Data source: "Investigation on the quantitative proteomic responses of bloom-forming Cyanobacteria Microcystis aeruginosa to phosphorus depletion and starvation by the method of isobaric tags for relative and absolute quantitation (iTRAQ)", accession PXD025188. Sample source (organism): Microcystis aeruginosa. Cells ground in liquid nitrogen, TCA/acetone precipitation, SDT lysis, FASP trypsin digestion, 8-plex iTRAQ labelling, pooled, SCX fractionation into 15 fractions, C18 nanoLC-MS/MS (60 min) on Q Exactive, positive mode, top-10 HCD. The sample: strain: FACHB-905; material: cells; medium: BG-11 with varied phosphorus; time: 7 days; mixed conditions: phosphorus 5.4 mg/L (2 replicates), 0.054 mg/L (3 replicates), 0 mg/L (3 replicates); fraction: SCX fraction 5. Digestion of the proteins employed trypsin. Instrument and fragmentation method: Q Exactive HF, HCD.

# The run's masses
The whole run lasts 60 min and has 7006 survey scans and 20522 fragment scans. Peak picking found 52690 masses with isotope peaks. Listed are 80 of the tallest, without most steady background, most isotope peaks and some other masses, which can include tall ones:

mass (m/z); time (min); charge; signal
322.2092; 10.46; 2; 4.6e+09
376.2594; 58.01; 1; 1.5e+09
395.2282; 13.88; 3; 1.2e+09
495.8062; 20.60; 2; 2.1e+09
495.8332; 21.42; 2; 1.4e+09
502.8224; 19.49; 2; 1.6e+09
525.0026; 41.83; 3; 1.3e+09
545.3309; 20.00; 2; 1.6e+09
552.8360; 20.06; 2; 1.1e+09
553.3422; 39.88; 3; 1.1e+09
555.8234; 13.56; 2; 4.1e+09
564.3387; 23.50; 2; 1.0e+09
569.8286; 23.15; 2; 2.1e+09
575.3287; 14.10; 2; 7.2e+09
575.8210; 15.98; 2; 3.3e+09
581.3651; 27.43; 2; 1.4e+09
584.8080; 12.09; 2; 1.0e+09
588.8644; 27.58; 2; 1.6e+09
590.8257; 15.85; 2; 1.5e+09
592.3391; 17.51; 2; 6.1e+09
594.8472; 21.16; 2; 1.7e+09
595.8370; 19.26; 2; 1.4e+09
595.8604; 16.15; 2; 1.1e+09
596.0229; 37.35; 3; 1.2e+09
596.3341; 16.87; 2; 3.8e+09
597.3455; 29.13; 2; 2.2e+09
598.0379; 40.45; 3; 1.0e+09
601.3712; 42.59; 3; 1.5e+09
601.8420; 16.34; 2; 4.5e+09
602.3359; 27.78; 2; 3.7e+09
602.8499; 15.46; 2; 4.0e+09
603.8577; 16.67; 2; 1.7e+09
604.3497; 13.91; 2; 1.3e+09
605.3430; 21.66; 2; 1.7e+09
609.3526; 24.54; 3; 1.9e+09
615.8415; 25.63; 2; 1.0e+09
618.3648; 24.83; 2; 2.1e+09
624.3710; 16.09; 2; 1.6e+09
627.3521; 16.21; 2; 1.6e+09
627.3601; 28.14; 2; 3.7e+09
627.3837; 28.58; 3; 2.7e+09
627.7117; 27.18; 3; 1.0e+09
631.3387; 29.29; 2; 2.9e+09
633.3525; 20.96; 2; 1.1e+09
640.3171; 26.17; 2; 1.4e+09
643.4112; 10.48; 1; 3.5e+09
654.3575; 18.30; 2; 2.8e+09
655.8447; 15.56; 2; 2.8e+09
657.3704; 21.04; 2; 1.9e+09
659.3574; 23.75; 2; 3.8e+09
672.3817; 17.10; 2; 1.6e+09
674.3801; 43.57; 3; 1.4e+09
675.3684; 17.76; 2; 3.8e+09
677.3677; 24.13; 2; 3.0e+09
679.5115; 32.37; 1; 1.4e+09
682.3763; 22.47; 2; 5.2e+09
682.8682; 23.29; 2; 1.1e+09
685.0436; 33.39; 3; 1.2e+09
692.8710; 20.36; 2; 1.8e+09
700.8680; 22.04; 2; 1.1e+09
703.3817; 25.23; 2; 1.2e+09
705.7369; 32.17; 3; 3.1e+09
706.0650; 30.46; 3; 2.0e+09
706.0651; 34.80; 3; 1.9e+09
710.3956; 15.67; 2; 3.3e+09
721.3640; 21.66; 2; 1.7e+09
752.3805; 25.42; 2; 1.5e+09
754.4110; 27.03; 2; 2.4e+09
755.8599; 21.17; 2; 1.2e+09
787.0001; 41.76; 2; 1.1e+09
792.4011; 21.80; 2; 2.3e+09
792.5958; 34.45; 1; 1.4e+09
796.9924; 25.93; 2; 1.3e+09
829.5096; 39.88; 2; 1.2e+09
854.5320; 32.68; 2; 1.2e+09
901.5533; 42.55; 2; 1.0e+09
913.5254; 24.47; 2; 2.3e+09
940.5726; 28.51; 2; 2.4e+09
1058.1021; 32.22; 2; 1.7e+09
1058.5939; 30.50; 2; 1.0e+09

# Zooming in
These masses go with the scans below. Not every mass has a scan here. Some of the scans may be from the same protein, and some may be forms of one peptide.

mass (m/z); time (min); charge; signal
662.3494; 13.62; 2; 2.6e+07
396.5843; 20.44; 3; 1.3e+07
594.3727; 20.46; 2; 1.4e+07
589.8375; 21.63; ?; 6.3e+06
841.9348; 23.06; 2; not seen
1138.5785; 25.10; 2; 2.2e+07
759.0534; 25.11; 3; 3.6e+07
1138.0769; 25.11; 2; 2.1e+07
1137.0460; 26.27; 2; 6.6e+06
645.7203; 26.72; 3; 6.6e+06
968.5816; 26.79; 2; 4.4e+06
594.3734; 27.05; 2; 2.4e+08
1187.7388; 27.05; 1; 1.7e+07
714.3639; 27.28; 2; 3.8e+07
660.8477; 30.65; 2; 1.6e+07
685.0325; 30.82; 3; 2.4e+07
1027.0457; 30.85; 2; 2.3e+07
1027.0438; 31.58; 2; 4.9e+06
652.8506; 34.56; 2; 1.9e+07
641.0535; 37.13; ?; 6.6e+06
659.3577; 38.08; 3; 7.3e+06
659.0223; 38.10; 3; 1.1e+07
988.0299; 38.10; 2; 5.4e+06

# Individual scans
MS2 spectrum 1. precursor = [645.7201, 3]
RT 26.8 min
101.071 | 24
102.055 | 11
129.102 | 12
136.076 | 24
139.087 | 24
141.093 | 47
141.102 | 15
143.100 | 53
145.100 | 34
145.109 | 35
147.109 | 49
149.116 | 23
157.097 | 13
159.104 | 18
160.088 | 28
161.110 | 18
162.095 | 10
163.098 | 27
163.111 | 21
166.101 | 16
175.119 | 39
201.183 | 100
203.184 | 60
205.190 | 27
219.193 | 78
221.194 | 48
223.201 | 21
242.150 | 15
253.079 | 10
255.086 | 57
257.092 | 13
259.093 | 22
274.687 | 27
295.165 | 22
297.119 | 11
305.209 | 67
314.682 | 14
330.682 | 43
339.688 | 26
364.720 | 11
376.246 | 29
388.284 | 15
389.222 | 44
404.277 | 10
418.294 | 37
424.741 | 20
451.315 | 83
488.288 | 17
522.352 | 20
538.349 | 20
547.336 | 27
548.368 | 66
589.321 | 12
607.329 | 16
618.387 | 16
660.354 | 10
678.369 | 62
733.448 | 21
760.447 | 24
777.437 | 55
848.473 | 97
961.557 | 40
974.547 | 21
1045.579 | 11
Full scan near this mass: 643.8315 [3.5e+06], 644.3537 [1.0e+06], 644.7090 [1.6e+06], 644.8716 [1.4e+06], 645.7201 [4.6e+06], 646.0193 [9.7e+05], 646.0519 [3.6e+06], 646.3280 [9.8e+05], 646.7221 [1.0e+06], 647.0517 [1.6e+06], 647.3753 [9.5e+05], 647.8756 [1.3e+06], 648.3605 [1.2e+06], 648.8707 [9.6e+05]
Annotated peaks:
imm. Q	101.07
internal-AVA	242.15
y2++	274.69
intact tag	305.21
y2	548.37
b3-H2O	589.32
b3	607.33
internal-GQK[iTRAQ8plex]	618.39
b4-H2O	660.35
b4	678.37
y4	733.45
b5	777.44
b6	848.47
b7	961.56
Assignment: [iTRAQ8plex]-SQSAVALIQGQK[iTRAQ8plex]P (99%)
Source protein: Periplasmic protein (MAE_24270, B0JH97)

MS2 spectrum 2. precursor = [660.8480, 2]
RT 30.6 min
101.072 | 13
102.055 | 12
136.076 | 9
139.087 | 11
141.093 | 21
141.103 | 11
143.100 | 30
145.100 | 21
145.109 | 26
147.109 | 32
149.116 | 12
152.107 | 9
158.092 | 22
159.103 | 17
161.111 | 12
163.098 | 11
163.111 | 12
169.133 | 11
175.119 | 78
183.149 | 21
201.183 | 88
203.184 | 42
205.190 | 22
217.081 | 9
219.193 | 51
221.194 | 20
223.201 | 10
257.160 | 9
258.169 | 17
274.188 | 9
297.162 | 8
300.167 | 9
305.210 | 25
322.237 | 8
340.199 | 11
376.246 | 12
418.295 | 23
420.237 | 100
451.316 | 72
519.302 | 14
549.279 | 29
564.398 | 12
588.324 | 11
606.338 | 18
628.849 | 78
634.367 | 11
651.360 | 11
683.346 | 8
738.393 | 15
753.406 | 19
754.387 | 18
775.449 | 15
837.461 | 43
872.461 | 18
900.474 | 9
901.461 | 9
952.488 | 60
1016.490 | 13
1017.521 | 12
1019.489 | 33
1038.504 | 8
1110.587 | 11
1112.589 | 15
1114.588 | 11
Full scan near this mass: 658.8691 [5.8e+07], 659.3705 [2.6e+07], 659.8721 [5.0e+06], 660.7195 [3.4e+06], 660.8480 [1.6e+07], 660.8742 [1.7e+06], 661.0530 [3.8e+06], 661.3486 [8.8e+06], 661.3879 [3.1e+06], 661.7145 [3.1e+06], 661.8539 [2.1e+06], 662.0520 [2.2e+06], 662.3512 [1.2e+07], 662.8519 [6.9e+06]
Annotated peaks:
y1-NH3	158.09
y1	175.12
y2-NH3	257.16
y2	274.19
intact tag	305.21
b1	420.24
b2	519.30
b3-H2O	588.32
b3	606.34
prec-CH4SO++	628.85
y5-CH4SO	651.36
y6-CH4SO	738.39
b4	753.41
y7-CH4SO	837.46
b5	900.47
y7	901.46
Assignment: [iTRAQ8plex]-DVSFFM[Oxidation]VR (99%)
Source protein: Peptide methionine sulfoxide reductase MsrB (msrB, B0JRU5)

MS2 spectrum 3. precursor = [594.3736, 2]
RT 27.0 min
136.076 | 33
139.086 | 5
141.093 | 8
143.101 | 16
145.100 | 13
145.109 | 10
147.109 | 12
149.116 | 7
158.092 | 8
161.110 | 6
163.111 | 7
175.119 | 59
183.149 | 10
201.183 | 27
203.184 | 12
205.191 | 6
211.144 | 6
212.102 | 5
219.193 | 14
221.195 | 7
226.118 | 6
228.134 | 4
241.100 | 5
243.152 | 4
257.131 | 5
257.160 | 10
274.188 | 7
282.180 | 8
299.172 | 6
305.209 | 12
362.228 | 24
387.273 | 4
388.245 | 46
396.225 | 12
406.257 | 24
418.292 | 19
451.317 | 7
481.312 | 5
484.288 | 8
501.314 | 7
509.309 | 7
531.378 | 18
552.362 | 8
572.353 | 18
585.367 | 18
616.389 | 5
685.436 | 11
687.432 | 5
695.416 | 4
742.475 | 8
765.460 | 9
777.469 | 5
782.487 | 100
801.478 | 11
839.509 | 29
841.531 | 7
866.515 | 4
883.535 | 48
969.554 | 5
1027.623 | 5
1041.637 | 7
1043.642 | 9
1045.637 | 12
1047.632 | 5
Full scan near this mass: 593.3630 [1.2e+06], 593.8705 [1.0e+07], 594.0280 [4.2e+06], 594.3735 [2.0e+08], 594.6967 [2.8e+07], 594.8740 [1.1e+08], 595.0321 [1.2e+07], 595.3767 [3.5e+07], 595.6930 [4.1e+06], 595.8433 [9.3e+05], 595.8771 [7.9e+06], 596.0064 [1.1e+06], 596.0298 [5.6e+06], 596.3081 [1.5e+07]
Annotated peaks:
y1-NH3	158.09
y1	175.12
y2-NH3	257.16
y2	274.19
internal-PLA	282.18
internal-LAN	299.17
y3	387.27
internal-PLAN	396.23
b1	406.26
y4-NH3	484.29
y4	501.31
internal-PLANL	509.31
y5	572.35
prec-H2O++	585.37
b3	616.39
y6	685.44
b4	687.43
y7-NH3	765.46
y7	782.49
b5	801.48
Assignment: [iTRAQ8plex]-TPLANLVR (99%)
Source protein: Photosystem I P700 chlorophyll a apoprotein A2 (psaB, B0JUY1)

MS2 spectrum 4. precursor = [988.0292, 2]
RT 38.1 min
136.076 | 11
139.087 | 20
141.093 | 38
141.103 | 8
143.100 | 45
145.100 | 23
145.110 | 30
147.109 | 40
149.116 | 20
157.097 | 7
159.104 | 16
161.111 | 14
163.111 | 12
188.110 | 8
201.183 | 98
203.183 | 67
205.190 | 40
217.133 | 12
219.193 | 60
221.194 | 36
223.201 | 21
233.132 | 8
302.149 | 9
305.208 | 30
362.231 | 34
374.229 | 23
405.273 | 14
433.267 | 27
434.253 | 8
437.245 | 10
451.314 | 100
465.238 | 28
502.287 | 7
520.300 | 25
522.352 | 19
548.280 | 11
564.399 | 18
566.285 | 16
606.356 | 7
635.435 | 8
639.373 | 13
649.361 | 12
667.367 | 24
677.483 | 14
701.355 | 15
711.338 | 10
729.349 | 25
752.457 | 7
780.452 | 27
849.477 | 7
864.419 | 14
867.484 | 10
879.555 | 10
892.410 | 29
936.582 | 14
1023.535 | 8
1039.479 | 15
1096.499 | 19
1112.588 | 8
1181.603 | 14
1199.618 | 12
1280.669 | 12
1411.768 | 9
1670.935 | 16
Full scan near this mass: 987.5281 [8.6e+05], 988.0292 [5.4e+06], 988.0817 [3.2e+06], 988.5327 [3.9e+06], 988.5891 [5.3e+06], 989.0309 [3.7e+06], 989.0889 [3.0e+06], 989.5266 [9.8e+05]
Annotated peaks:
imm. Y	136.08
internal-FGP	302.15
intact tag	305.21
a1	437.25
y1	451.31
b1	465.24
y2	522.35
b2-H2O	548.28
b2	566.29
y3	635.44
a3	701.36
b3-H2O	711.34
b3	729.35
a4	864.42
y5	879.56
b4	892.41
y6	936.58
b5	1039.48
b6	1096.50
Assignment: [iTRAQ8plex]-C[Carbamidomethyl]TYYFGPFLAK[iTRAQ8plex] (99%)
Source protein: DUF1816 domain-containing protein (MAE_28390, B0JJL9)

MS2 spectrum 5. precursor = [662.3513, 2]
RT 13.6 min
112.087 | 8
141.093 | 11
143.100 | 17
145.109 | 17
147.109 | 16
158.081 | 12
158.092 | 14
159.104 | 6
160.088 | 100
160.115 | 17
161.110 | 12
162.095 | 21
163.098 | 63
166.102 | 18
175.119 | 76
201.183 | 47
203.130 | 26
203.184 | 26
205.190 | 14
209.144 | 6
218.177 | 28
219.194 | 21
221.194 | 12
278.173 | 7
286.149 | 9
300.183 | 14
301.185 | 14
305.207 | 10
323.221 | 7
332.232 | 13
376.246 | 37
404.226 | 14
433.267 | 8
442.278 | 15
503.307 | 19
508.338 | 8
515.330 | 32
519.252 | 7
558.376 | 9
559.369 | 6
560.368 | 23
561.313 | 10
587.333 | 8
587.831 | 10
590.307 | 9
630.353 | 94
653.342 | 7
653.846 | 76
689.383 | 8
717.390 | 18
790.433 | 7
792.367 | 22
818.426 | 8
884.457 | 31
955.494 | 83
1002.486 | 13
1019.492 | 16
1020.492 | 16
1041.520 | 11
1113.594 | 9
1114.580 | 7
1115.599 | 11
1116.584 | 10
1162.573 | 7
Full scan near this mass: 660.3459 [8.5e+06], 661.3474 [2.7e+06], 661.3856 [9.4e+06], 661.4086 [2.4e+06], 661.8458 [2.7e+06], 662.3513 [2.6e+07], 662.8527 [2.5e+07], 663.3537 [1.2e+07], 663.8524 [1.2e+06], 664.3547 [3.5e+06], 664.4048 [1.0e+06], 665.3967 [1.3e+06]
Annotated peaks:
imm. R-NH3	112.09
y1-NH3	158.09
y1	175.12
b1	376.25
b2	433.27
prec-CH4SO++	630.35
prec-H2O++	653.34
b4	689.38
a5	790.43
b5	818.43
y8-CH4SO	884.46
Assignment: [iTRAQ8plex]-AGQQEM[Oxidation]ALR (70%)
Source protein: Periplasmic protein (MAE_24270, B0JH97), if the peptide is right

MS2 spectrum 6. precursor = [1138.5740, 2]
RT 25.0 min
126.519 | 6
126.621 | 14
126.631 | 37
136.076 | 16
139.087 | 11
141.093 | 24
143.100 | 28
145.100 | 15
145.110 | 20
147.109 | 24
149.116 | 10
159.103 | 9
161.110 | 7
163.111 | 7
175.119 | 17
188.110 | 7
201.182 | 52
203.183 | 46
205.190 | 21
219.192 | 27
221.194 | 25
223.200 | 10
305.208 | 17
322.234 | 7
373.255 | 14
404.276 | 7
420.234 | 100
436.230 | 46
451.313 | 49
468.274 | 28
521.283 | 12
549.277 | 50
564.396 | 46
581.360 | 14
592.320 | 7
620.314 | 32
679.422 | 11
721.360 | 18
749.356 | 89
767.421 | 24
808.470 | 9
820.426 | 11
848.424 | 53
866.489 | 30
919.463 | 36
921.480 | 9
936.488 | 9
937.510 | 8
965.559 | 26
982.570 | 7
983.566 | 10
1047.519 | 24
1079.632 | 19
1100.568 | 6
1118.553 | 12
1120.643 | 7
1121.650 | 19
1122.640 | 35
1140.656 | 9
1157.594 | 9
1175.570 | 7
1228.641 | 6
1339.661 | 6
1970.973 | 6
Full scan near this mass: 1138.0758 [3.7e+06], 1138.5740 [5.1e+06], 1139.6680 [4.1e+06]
Annotated peaks:
imm. Y	136.08
intact tag	305.21
b1	420.23
y1	451.31
a2	521.28
b2	549.28
y2	564.40
a3	592.32
b3	620.31
y3	679.42
a4	721.36
b4	749.36
y4	808.47
a5	820.43
b5	848.42
b6	919.46
y5	937.51
b7	1047.52
y6	1100.57
b8	1118.55
y7	1157.59
b9	1175.57
y8	1228.64
y9-NH3	1339.66
Assignment: [iTRAQ8plex]-DEAEVAQAGYEEDLK[iTRAQ8plex] with an M+1 precursor (99%)
Source protein: DUF1816 domain-containing protein (MAE_28390, B0JJL9)

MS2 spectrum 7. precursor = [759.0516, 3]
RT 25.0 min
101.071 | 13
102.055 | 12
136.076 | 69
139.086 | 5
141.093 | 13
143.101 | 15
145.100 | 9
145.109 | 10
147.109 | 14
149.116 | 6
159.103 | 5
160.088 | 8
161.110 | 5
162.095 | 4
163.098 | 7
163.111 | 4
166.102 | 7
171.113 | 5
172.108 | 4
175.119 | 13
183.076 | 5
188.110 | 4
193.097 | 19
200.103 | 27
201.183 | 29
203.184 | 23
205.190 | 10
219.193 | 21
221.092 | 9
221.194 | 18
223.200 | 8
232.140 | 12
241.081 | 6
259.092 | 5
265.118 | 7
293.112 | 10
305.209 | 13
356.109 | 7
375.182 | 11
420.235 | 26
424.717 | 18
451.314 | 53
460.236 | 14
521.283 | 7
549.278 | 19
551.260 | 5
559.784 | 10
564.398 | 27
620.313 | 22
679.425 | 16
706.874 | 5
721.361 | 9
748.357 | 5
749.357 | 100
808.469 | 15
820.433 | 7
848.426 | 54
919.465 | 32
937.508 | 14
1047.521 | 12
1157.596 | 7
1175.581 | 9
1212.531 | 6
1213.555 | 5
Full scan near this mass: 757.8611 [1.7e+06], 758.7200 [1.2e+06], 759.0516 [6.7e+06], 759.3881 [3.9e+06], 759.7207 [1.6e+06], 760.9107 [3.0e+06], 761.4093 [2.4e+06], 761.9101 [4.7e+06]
Annotated peaks:
imm. Q	101.07
imm. E	102.06
imm. Y	136.08
internal-VA	171.11
internal-AQ-CO	172.11
internal-GY-CO	193.10
internal-AQ	200.10
internal-GY	221.09
internal-EE-H2O	241.08
internal-EE	259.09
internal-YE-CO	265.12
internal-YE	293.11
intact tag	305.21
b1	420.24
y1	451.31
a2	521.28
b2	549.28
y2	564.40
b3	620.31
y3	679.43
a4	721.36
b4	749.36
y4	808.47
a5	820.43
b5	848.43
b6	919.47
y5	937.51
b7	1047.52
y7	1157.60
b9	1175.58
Assignment: [iTRAQ8plex]-DEAEVAQAGYEEDLK[iTRAQ8plex] (99%)
Source protein: DUF1816 domain-containing protein (MAE_28390, B0JJL9)

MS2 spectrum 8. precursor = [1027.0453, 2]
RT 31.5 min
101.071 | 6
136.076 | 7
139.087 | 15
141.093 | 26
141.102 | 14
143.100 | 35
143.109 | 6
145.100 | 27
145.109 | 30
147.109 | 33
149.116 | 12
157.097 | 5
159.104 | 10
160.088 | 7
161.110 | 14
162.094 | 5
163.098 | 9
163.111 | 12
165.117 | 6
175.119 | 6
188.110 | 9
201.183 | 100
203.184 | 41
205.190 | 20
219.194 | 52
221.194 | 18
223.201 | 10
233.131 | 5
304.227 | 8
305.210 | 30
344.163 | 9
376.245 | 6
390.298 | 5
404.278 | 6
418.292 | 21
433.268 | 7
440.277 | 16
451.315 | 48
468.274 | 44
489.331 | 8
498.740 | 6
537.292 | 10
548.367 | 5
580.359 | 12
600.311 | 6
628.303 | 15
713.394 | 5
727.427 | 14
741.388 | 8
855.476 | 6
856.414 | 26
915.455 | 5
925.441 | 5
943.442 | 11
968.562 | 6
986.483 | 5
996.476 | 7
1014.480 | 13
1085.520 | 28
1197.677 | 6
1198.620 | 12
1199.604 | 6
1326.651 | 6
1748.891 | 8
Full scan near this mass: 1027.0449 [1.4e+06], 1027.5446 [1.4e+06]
Annotated peaks:
imm. Q	101.07
imm. Y	136.08
intact tag	305.21
a1	440.28
y1	451.32
b1	468.27
y2	580.36
a2	600.31
b2	628.30
y10++	713.39
y3	727.43
b3	741.39
y4	855.48
b4	856.41
a5	915.46
b5-H2O	925.44
b5	943.44
y5	968.56
a6	986.48
b6-H2O	996.48
b6	1014.48
b7	1085.52
y8	1197.68
b9	1326.65
Assignment: [iTRAQ8plex]-YC[Carbamidomethyl]LN[Deamidated]SAALQFEK[iTRAQ8plex] (99%)
Source protein: Peptide methionine sulfoxide reductase MsrB (msrB, B0JRU5)

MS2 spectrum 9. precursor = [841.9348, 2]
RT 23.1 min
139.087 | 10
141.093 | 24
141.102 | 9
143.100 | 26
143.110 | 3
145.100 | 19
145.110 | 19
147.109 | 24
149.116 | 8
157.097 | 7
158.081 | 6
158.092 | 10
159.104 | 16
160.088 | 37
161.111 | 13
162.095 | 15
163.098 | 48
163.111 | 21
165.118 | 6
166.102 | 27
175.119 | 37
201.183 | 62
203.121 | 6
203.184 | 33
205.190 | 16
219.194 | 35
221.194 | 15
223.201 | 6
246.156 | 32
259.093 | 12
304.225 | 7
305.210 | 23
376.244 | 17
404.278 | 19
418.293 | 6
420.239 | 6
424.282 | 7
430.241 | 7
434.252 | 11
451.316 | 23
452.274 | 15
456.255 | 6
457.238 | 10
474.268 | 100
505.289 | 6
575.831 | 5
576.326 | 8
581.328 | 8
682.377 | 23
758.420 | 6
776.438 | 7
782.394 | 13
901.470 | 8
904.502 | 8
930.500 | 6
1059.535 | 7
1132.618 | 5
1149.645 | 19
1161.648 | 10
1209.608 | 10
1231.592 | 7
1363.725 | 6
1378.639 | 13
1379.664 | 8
Annotated peaks:
y1-NH3	158.09
y1	175.12
intact tag	305.21
a1	424.28
b1	452.27
y4-H2O	456.26
y4-NH3	457.24
y4	474.27
b4	782.39
y8	901.47
b8	1209.61
y11	1231.59
Assignment: [iTRAQ8plex]-FSQDLAQDPTTR (90%)
Source protein: Photosystem I P700 chlorophyll a apoprotein A2 (psaB, B0JUY1)

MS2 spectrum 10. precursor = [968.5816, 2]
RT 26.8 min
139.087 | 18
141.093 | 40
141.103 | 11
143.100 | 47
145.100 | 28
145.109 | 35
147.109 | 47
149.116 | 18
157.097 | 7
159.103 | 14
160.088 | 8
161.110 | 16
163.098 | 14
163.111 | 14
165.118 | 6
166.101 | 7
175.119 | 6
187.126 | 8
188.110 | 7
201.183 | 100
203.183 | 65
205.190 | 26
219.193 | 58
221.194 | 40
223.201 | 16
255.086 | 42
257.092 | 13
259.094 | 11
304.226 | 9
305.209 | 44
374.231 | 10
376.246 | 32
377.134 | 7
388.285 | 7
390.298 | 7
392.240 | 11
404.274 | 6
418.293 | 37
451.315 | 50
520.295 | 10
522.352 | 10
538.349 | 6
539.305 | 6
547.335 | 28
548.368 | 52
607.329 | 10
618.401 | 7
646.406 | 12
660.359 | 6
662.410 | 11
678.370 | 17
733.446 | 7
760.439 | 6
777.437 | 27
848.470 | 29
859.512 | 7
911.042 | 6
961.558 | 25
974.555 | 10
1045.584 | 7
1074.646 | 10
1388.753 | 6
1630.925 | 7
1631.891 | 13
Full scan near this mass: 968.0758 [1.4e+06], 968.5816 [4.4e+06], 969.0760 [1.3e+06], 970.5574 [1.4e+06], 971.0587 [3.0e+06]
Annotated peaks:
intact tag	305.21
b1	392.24
b2	520.30
y2	548.37
b3	607.33
b4-H2O	660.36
b4	678.37
y4	733.45
b5	777.44
b6	848.47
b7	961.56
b8	1074.65
Assignment: [iTRAQ8plex]-SQSAVALIQGQK[iTRAQ8plex]P with an M+1 precursor (85%) or [iTRAQ8plex]-SQSAVALIQ[Deamidated]GQK[iTRAQ8plex]P (15%)
Source protein: Periplasmic protein (MAE_24270, B0JH97)

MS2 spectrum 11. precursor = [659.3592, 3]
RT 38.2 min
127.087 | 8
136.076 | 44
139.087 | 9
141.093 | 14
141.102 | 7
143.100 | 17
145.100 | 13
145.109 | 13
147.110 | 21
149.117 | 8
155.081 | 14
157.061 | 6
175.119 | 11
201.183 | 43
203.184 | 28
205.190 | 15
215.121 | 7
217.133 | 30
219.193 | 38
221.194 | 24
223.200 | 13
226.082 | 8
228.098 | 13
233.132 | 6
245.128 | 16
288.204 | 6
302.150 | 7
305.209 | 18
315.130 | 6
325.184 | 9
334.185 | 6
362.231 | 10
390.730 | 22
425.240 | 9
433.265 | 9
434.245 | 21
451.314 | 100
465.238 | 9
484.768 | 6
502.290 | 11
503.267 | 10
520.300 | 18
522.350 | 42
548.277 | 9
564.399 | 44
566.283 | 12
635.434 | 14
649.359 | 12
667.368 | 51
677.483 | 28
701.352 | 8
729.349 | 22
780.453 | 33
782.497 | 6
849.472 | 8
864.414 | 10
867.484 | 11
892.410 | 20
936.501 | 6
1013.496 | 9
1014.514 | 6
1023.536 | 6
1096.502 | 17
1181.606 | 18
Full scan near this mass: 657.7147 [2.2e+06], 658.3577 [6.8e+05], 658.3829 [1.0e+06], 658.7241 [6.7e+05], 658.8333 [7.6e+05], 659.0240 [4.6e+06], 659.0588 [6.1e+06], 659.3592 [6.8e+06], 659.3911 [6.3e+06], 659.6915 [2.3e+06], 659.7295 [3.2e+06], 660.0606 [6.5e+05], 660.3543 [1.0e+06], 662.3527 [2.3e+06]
Annotated peaks:
imm. Y	136.08
internal-FGP	302.15
intact tag	305.21
y1	451.31
b1	465.24
y2	522.35
b2-H2O	548.28
b2	566.28
y3	635.43
a3	701.35
b3	729.35
y4	782.50
a4	864.41
b4	892.41
b6	1096.50
Assignment: [iTRAQ8plex]-C[Carbamidomethyl]TYYFGPFLAK[iTRAQ8plex] with an M+1 precursor (99%)
Source protein: DUF1816 domain-containing protein (MAE_28390, B0JJL9)

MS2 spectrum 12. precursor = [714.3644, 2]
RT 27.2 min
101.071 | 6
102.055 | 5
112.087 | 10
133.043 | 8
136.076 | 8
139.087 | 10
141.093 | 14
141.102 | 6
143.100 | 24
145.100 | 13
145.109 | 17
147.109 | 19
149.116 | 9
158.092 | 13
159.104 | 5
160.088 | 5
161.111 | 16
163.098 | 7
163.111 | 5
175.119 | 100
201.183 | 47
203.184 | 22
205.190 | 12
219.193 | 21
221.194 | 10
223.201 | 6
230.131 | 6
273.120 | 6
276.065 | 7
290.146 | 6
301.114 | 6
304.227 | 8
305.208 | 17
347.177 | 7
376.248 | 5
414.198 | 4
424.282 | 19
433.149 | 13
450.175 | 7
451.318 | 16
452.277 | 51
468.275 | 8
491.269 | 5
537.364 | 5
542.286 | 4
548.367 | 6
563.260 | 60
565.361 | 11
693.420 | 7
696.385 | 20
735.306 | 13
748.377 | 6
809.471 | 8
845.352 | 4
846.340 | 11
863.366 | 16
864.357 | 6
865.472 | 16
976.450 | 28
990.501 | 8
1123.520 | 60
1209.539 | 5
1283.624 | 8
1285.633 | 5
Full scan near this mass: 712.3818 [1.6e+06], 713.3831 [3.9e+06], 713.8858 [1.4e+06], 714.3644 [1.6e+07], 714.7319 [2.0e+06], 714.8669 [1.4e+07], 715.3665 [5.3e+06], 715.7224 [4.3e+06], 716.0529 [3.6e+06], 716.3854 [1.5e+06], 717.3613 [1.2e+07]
Annotated peaks:
imm. Q	101.07
imm. R-NH3	112.09
imm. C(cam)	133.04
y1-NH3	158.09
y1	175.12
y2-NH3	273.12
internal-C[Carbamidomethyl]D	276.07
y2	290.15
internal-QGD	301.11
internal-LQGD	414.20
a1	424.28
y3-NH3	433.15
y3	450.18
b1	452.28
a2	537.36
y4	563.26
b2	565.36
b3	693.42
y6	735.31
y7-H2O	845.35
y7-NH3	846.34
y7	863.37
b5	865.47
y8	976.45
Assignment: [iTRAQ8plex]-FLQGDIC[Carbamidomethyl]DR (99%)
Source protein: dTDP-glucose 4,6-dehydratase (rfbB, B0JI19)

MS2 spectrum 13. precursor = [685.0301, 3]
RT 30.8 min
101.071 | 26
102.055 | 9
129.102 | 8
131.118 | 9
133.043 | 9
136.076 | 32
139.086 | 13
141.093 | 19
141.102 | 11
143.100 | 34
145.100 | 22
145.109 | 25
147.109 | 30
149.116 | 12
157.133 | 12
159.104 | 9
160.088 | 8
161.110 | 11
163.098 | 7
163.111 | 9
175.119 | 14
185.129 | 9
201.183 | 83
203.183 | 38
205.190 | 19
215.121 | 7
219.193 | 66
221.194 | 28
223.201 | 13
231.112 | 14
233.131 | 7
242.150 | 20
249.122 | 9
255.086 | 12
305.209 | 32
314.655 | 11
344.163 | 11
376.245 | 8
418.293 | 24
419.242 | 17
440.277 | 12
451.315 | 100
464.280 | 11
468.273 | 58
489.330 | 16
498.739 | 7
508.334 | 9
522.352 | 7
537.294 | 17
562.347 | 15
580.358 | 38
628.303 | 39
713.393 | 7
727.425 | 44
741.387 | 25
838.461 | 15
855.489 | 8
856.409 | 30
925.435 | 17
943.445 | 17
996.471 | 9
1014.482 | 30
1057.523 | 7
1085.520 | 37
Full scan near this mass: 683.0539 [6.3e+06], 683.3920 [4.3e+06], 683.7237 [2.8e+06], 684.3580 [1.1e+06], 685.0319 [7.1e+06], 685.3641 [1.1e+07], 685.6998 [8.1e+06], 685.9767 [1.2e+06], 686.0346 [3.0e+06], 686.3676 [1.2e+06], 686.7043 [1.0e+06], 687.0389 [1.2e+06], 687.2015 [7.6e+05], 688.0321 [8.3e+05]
The same neutral mass as scan 8, at another charge. Shared peaks include scan 8's b5, b6, b7, y1, y2, y3, y4 and y10++.
Annotated peaks:
imm. Q	101.07
imm. E	102.06
imm. C(cam)	133.04
imm. Y	136.08
internal-AL-CO	157.13
internal-AL	185.13
internal-LQ	242.15
intact tag	305.21
y4-H2O++	419.24
a1	440.28
y1	451.32
b1	468.27
y2-H2O	562.35
y2	580.36
b2	628.30
y10++	713.39
y3	727.43
b3	741.39
y4-NH3	838.46
y4	855.49
b4	856.41
b5-H2O	925.44
b5	943.45
b6-H2O	996.47
b6	1014.48
a7	1057.52
b7	1085.52
Assignment: [iTRAQ8plex]-YC[Carbamidomethyl]LN[Deamidated]SAALQFEK[iTRAQ8plex] (99%)
Source protein: Peptide methionine sulfoxide reductase MsrB (msrB, B0JRU5)

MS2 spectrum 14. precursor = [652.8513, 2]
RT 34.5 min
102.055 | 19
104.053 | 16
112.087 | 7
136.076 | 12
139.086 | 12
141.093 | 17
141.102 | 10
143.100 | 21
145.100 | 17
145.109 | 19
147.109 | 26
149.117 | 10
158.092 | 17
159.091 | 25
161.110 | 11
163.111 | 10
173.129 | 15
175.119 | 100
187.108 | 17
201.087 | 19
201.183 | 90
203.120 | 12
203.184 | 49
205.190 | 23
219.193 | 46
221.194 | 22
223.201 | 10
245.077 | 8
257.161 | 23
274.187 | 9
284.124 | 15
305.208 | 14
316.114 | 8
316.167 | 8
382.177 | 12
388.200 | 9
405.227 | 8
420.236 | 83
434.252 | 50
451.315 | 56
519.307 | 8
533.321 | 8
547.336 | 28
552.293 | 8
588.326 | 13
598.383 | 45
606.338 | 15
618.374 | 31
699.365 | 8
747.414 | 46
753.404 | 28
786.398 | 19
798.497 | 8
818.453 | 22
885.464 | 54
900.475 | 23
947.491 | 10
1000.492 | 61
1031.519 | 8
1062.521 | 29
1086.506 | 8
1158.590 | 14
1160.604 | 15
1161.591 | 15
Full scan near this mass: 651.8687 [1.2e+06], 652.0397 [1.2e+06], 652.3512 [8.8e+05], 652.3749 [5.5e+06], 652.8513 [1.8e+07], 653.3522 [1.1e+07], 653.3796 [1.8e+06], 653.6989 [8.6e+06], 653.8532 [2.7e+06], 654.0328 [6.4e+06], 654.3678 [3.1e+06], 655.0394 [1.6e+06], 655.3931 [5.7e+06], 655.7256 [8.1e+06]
Against scan 2, the neutral mass is about 15.99 Da lighter. Shared peaks include that scan's b1, b2, b3, b4, b5, y1 and y2. Shifted by that mass: that scan's y7 to 885.46.
Annotated peaks:
imm. M	104.05
imm. R-NH3	112.09
y1-NH3	158.09
y1	175.12
y2-NH3	257.16
y2	274.19
internal-SFF	382.18
y3-NH3	388.20
y3	405.23
b1	420.24
b2	519.31
y4	552.29
b3-H2O	588.33
b3	606.34
y5	699.37
b4	753.40
y6	786.40
y7	885.46
b5	900.48
b6	1031.52
Assignment: [iTRAQ8plex]-DVSFFMVR (99%)
Source protein: Peptide methionine sulfoxide reductase MsrB (msrB, B0JRU5)

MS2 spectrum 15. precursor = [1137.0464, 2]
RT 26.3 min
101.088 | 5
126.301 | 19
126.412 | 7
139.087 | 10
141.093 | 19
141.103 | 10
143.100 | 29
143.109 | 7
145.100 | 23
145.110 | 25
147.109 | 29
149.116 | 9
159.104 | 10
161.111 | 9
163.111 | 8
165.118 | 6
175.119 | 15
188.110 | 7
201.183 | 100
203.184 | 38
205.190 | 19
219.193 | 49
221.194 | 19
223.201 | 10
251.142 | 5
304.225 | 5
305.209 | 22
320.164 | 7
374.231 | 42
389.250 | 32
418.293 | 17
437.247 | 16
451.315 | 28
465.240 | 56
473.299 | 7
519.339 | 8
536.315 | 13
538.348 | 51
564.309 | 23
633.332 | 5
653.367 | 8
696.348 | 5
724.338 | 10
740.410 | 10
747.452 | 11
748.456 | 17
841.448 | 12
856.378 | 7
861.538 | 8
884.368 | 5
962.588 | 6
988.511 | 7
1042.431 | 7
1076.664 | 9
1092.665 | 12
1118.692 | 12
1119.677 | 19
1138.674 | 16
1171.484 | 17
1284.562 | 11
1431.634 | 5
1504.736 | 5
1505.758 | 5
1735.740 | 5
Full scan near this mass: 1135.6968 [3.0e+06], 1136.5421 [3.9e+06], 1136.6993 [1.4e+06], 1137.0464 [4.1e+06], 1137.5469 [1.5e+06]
Annotated peaks:
intact tag	305.21
a1	437.25
y1	451.32
b1	465.24
a2	536.32
y2	538.35
b2	564.31
y3	653.37
a3	696.35
b3	724.34
y4	740.41
y5	841.45
a4	856.38
b4	884.37
y6	988.51
b6	1042.43
b7	1171.48
b8	1284.56
b9	1431.63
Assignment: [iTRAQ8plex]-C[Carbamidomethyl]VC[Carbamidomethyl]C[Carbamidomethyl]GTELFTSDSK[iTRAQ8plex] with an M+1 precursor (99%)
Source protein: Peptide methionine sulfoxide reductase MsrB (msrB, B0JRU5)

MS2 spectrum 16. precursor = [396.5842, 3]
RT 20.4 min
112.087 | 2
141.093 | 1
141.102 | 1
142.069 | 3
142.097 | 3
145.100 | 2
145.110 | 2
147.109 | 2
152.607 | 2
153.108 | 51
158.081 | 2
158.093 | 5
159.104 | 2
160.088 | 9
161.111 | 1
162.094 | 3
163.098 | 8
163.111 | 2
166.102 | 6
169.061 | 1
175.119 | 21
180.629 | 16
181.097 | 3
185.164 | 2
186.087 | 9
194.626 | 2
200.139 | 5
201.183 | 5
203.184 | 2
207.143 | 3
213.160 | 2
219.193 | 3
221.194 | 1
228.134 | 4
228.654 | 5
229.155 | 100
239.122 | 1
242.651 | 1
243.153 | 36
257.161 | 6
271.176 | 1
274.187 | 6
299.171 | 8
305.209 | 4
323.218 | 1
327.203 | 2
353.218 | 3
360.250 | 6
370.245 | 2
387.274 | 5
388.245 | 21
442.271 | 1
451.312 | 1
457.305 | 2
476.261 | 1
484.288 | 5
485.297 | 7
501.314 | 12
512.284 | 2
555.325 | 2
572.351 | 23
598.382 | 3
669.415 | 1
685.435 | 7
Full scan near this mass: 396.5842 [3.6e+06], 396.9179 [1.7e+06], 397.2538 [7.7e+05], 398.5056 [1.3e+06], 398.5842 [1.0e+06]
Same neutral mass as scan 3, at another charge, but 7 min earlier. The peaks in common include that scan's y1, y2, y3, y4, y5 and y6.
Annotated peaks:
imm. R-NH3	112.09
y1-NH3	158.09
y1	175.12
y2-NH3	257.16
y2	274.19
internal-LAN	299.17
internal-NLV	327.20
y3-NH3	370.25
y3	387.27
y4-NH3	484.29
b2-H2O	485.30
y4	501.31
y5-NH3	555.33
y5	572.35
b3-H2O	598.38
y6	685.44
Assignment: [iTRAQ8plex]-TPLANLVR (99%)
Source protein: Photosystem I P700 chlorophyll a apoprotein A2 (psaB, B0JUY1)

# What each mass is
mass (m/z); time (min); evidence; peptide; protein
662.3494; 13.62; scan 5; [iTRAQ8plex]-AGQQEM[Oxidation]ALR (uncertain); Periplasmic protein (B0JH97), if the peptide is right
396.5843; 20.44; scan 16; [iTRAQ8plex]-TPLANLVR; psaB
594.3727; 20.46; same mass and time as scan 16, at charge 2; [iTRAQ8plex]-TPLANLVR; psaB
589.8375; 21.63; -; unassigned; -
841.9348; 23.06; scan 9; [iTRAQ8plex]-FSQDLAQDPTTR; psaB
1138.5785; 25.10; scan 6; [iTRAQ8plex]-DEAEVAQAGYEEDLK[iTRAQ8plex] with an M+1 precursor; DUF1816 domain-containing protein (B0JJL9)
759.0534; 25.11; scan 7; [iTRAQ8plex]-DEAEVAQAGYEEDLK[iTRAQ8plex]; DUF1816 domain-containing protein (B0JJL9)
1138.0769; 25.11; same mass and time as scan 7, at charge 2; [iTRAQ8plex]-DEAEVAQAGYEEDLK[iTRAQ8plex]; DUF1816 domain-containing protein (B0JJL9)
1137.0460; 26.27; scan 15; [iTRAQ8plex]-C[Carbamidomethyl]VC[Carbamidomethyl]C[Carbamidomethyl]GTELFTSDSK[iTRAQ8plex] with an M+1 precursor; msrB
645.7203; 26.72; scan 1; [iTRAQ8plex]-SQSAVALIQGQK[iTRAQ8plex]P; Periplasmic protein (B0JH97)
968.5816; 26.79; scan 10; [iTRAQ8plex]-SQSAVALIQGQK[iTRAQ8plex]P with an M+1 precursor; Periplasmic protein (B0JH97)
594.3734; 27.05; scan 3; [iTRAQ8plex]-TPLANLVR; psaB
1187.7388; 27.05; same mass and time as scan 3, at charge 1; [iTRAQ8plex]-TPLANLVR; psaB
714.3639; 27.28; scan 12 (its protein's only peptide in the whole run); [iTRAQ8plex]-FLQGDIC[Carbamidomethyl]DR; rfbB (rests on one peptide)
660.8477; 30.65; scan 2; [iTRAQ8plex]-DVSFFM[Oxidation]VR; msrB
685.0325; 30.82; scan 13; [iTRAQ8plex]-YC[Carbamidomethyl]LN[Deamidated]SAALQFEK[iTRAQ8plex]; msrB
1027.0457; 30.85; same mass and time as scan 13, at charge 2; [iTRAQ8plex]-YC[Carbamidomethyl]LN[Deamidated]SAALQFEK[iTRAQ8plex]; msrB
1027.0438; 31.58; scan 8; [iTRAQ8plex]-YC[Carbamidomethyl]LN[Deamidated]SAALQFEK[iTRAQ8plex]; msrB
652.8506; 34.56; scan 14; [iTRAQ8plex]-DVSFFMVR; msrB
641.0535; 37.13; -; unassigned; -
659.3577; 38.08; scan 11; [iTRAQ8plex]-C[Carbamidomethyl]TYYFGPFLAK[iTRAQ8plex] with an M+1 precursor; DUF1816 domain-containing protein (B0JJL9)
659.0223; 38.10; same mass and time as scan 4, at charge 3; [iTRAQ8plex]-C[Carbamidomethyl]TYYFGPFLAK[iTRAQ8plex]; DUF1816 domain-containing protein (B0JJL9)
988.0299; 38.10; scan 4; [iTRAQ8plex]-C[Carbamidomethyl]TYYFGPFLAK[iTRAQ8plex]; DUF1816 domain-containing protein (B0JJL9)

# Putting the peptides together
- Scans 2, 8, 13, 14 and 15: 3 peptides of Peptide methionine sulfoxide reductase MsrB (msrB, B0JRU5). These scans cover residues 48-61, 85-92 and 119-130 of its 132 residues.
- Scans 3, 9 and 16: 2 peptides of Photosystem I P700 chlorophyll a apoprotein A2 (psaB, B0JUY1). These scans cover residues 8-19 and 688-695 of its 737 residues.
- Scans 4, 6, 7 and 11: 2 peptides of DUF1816 domain-containing protein (MAE_28390, B0JJL9). These scans cover residues 27-52 of its 94 residues.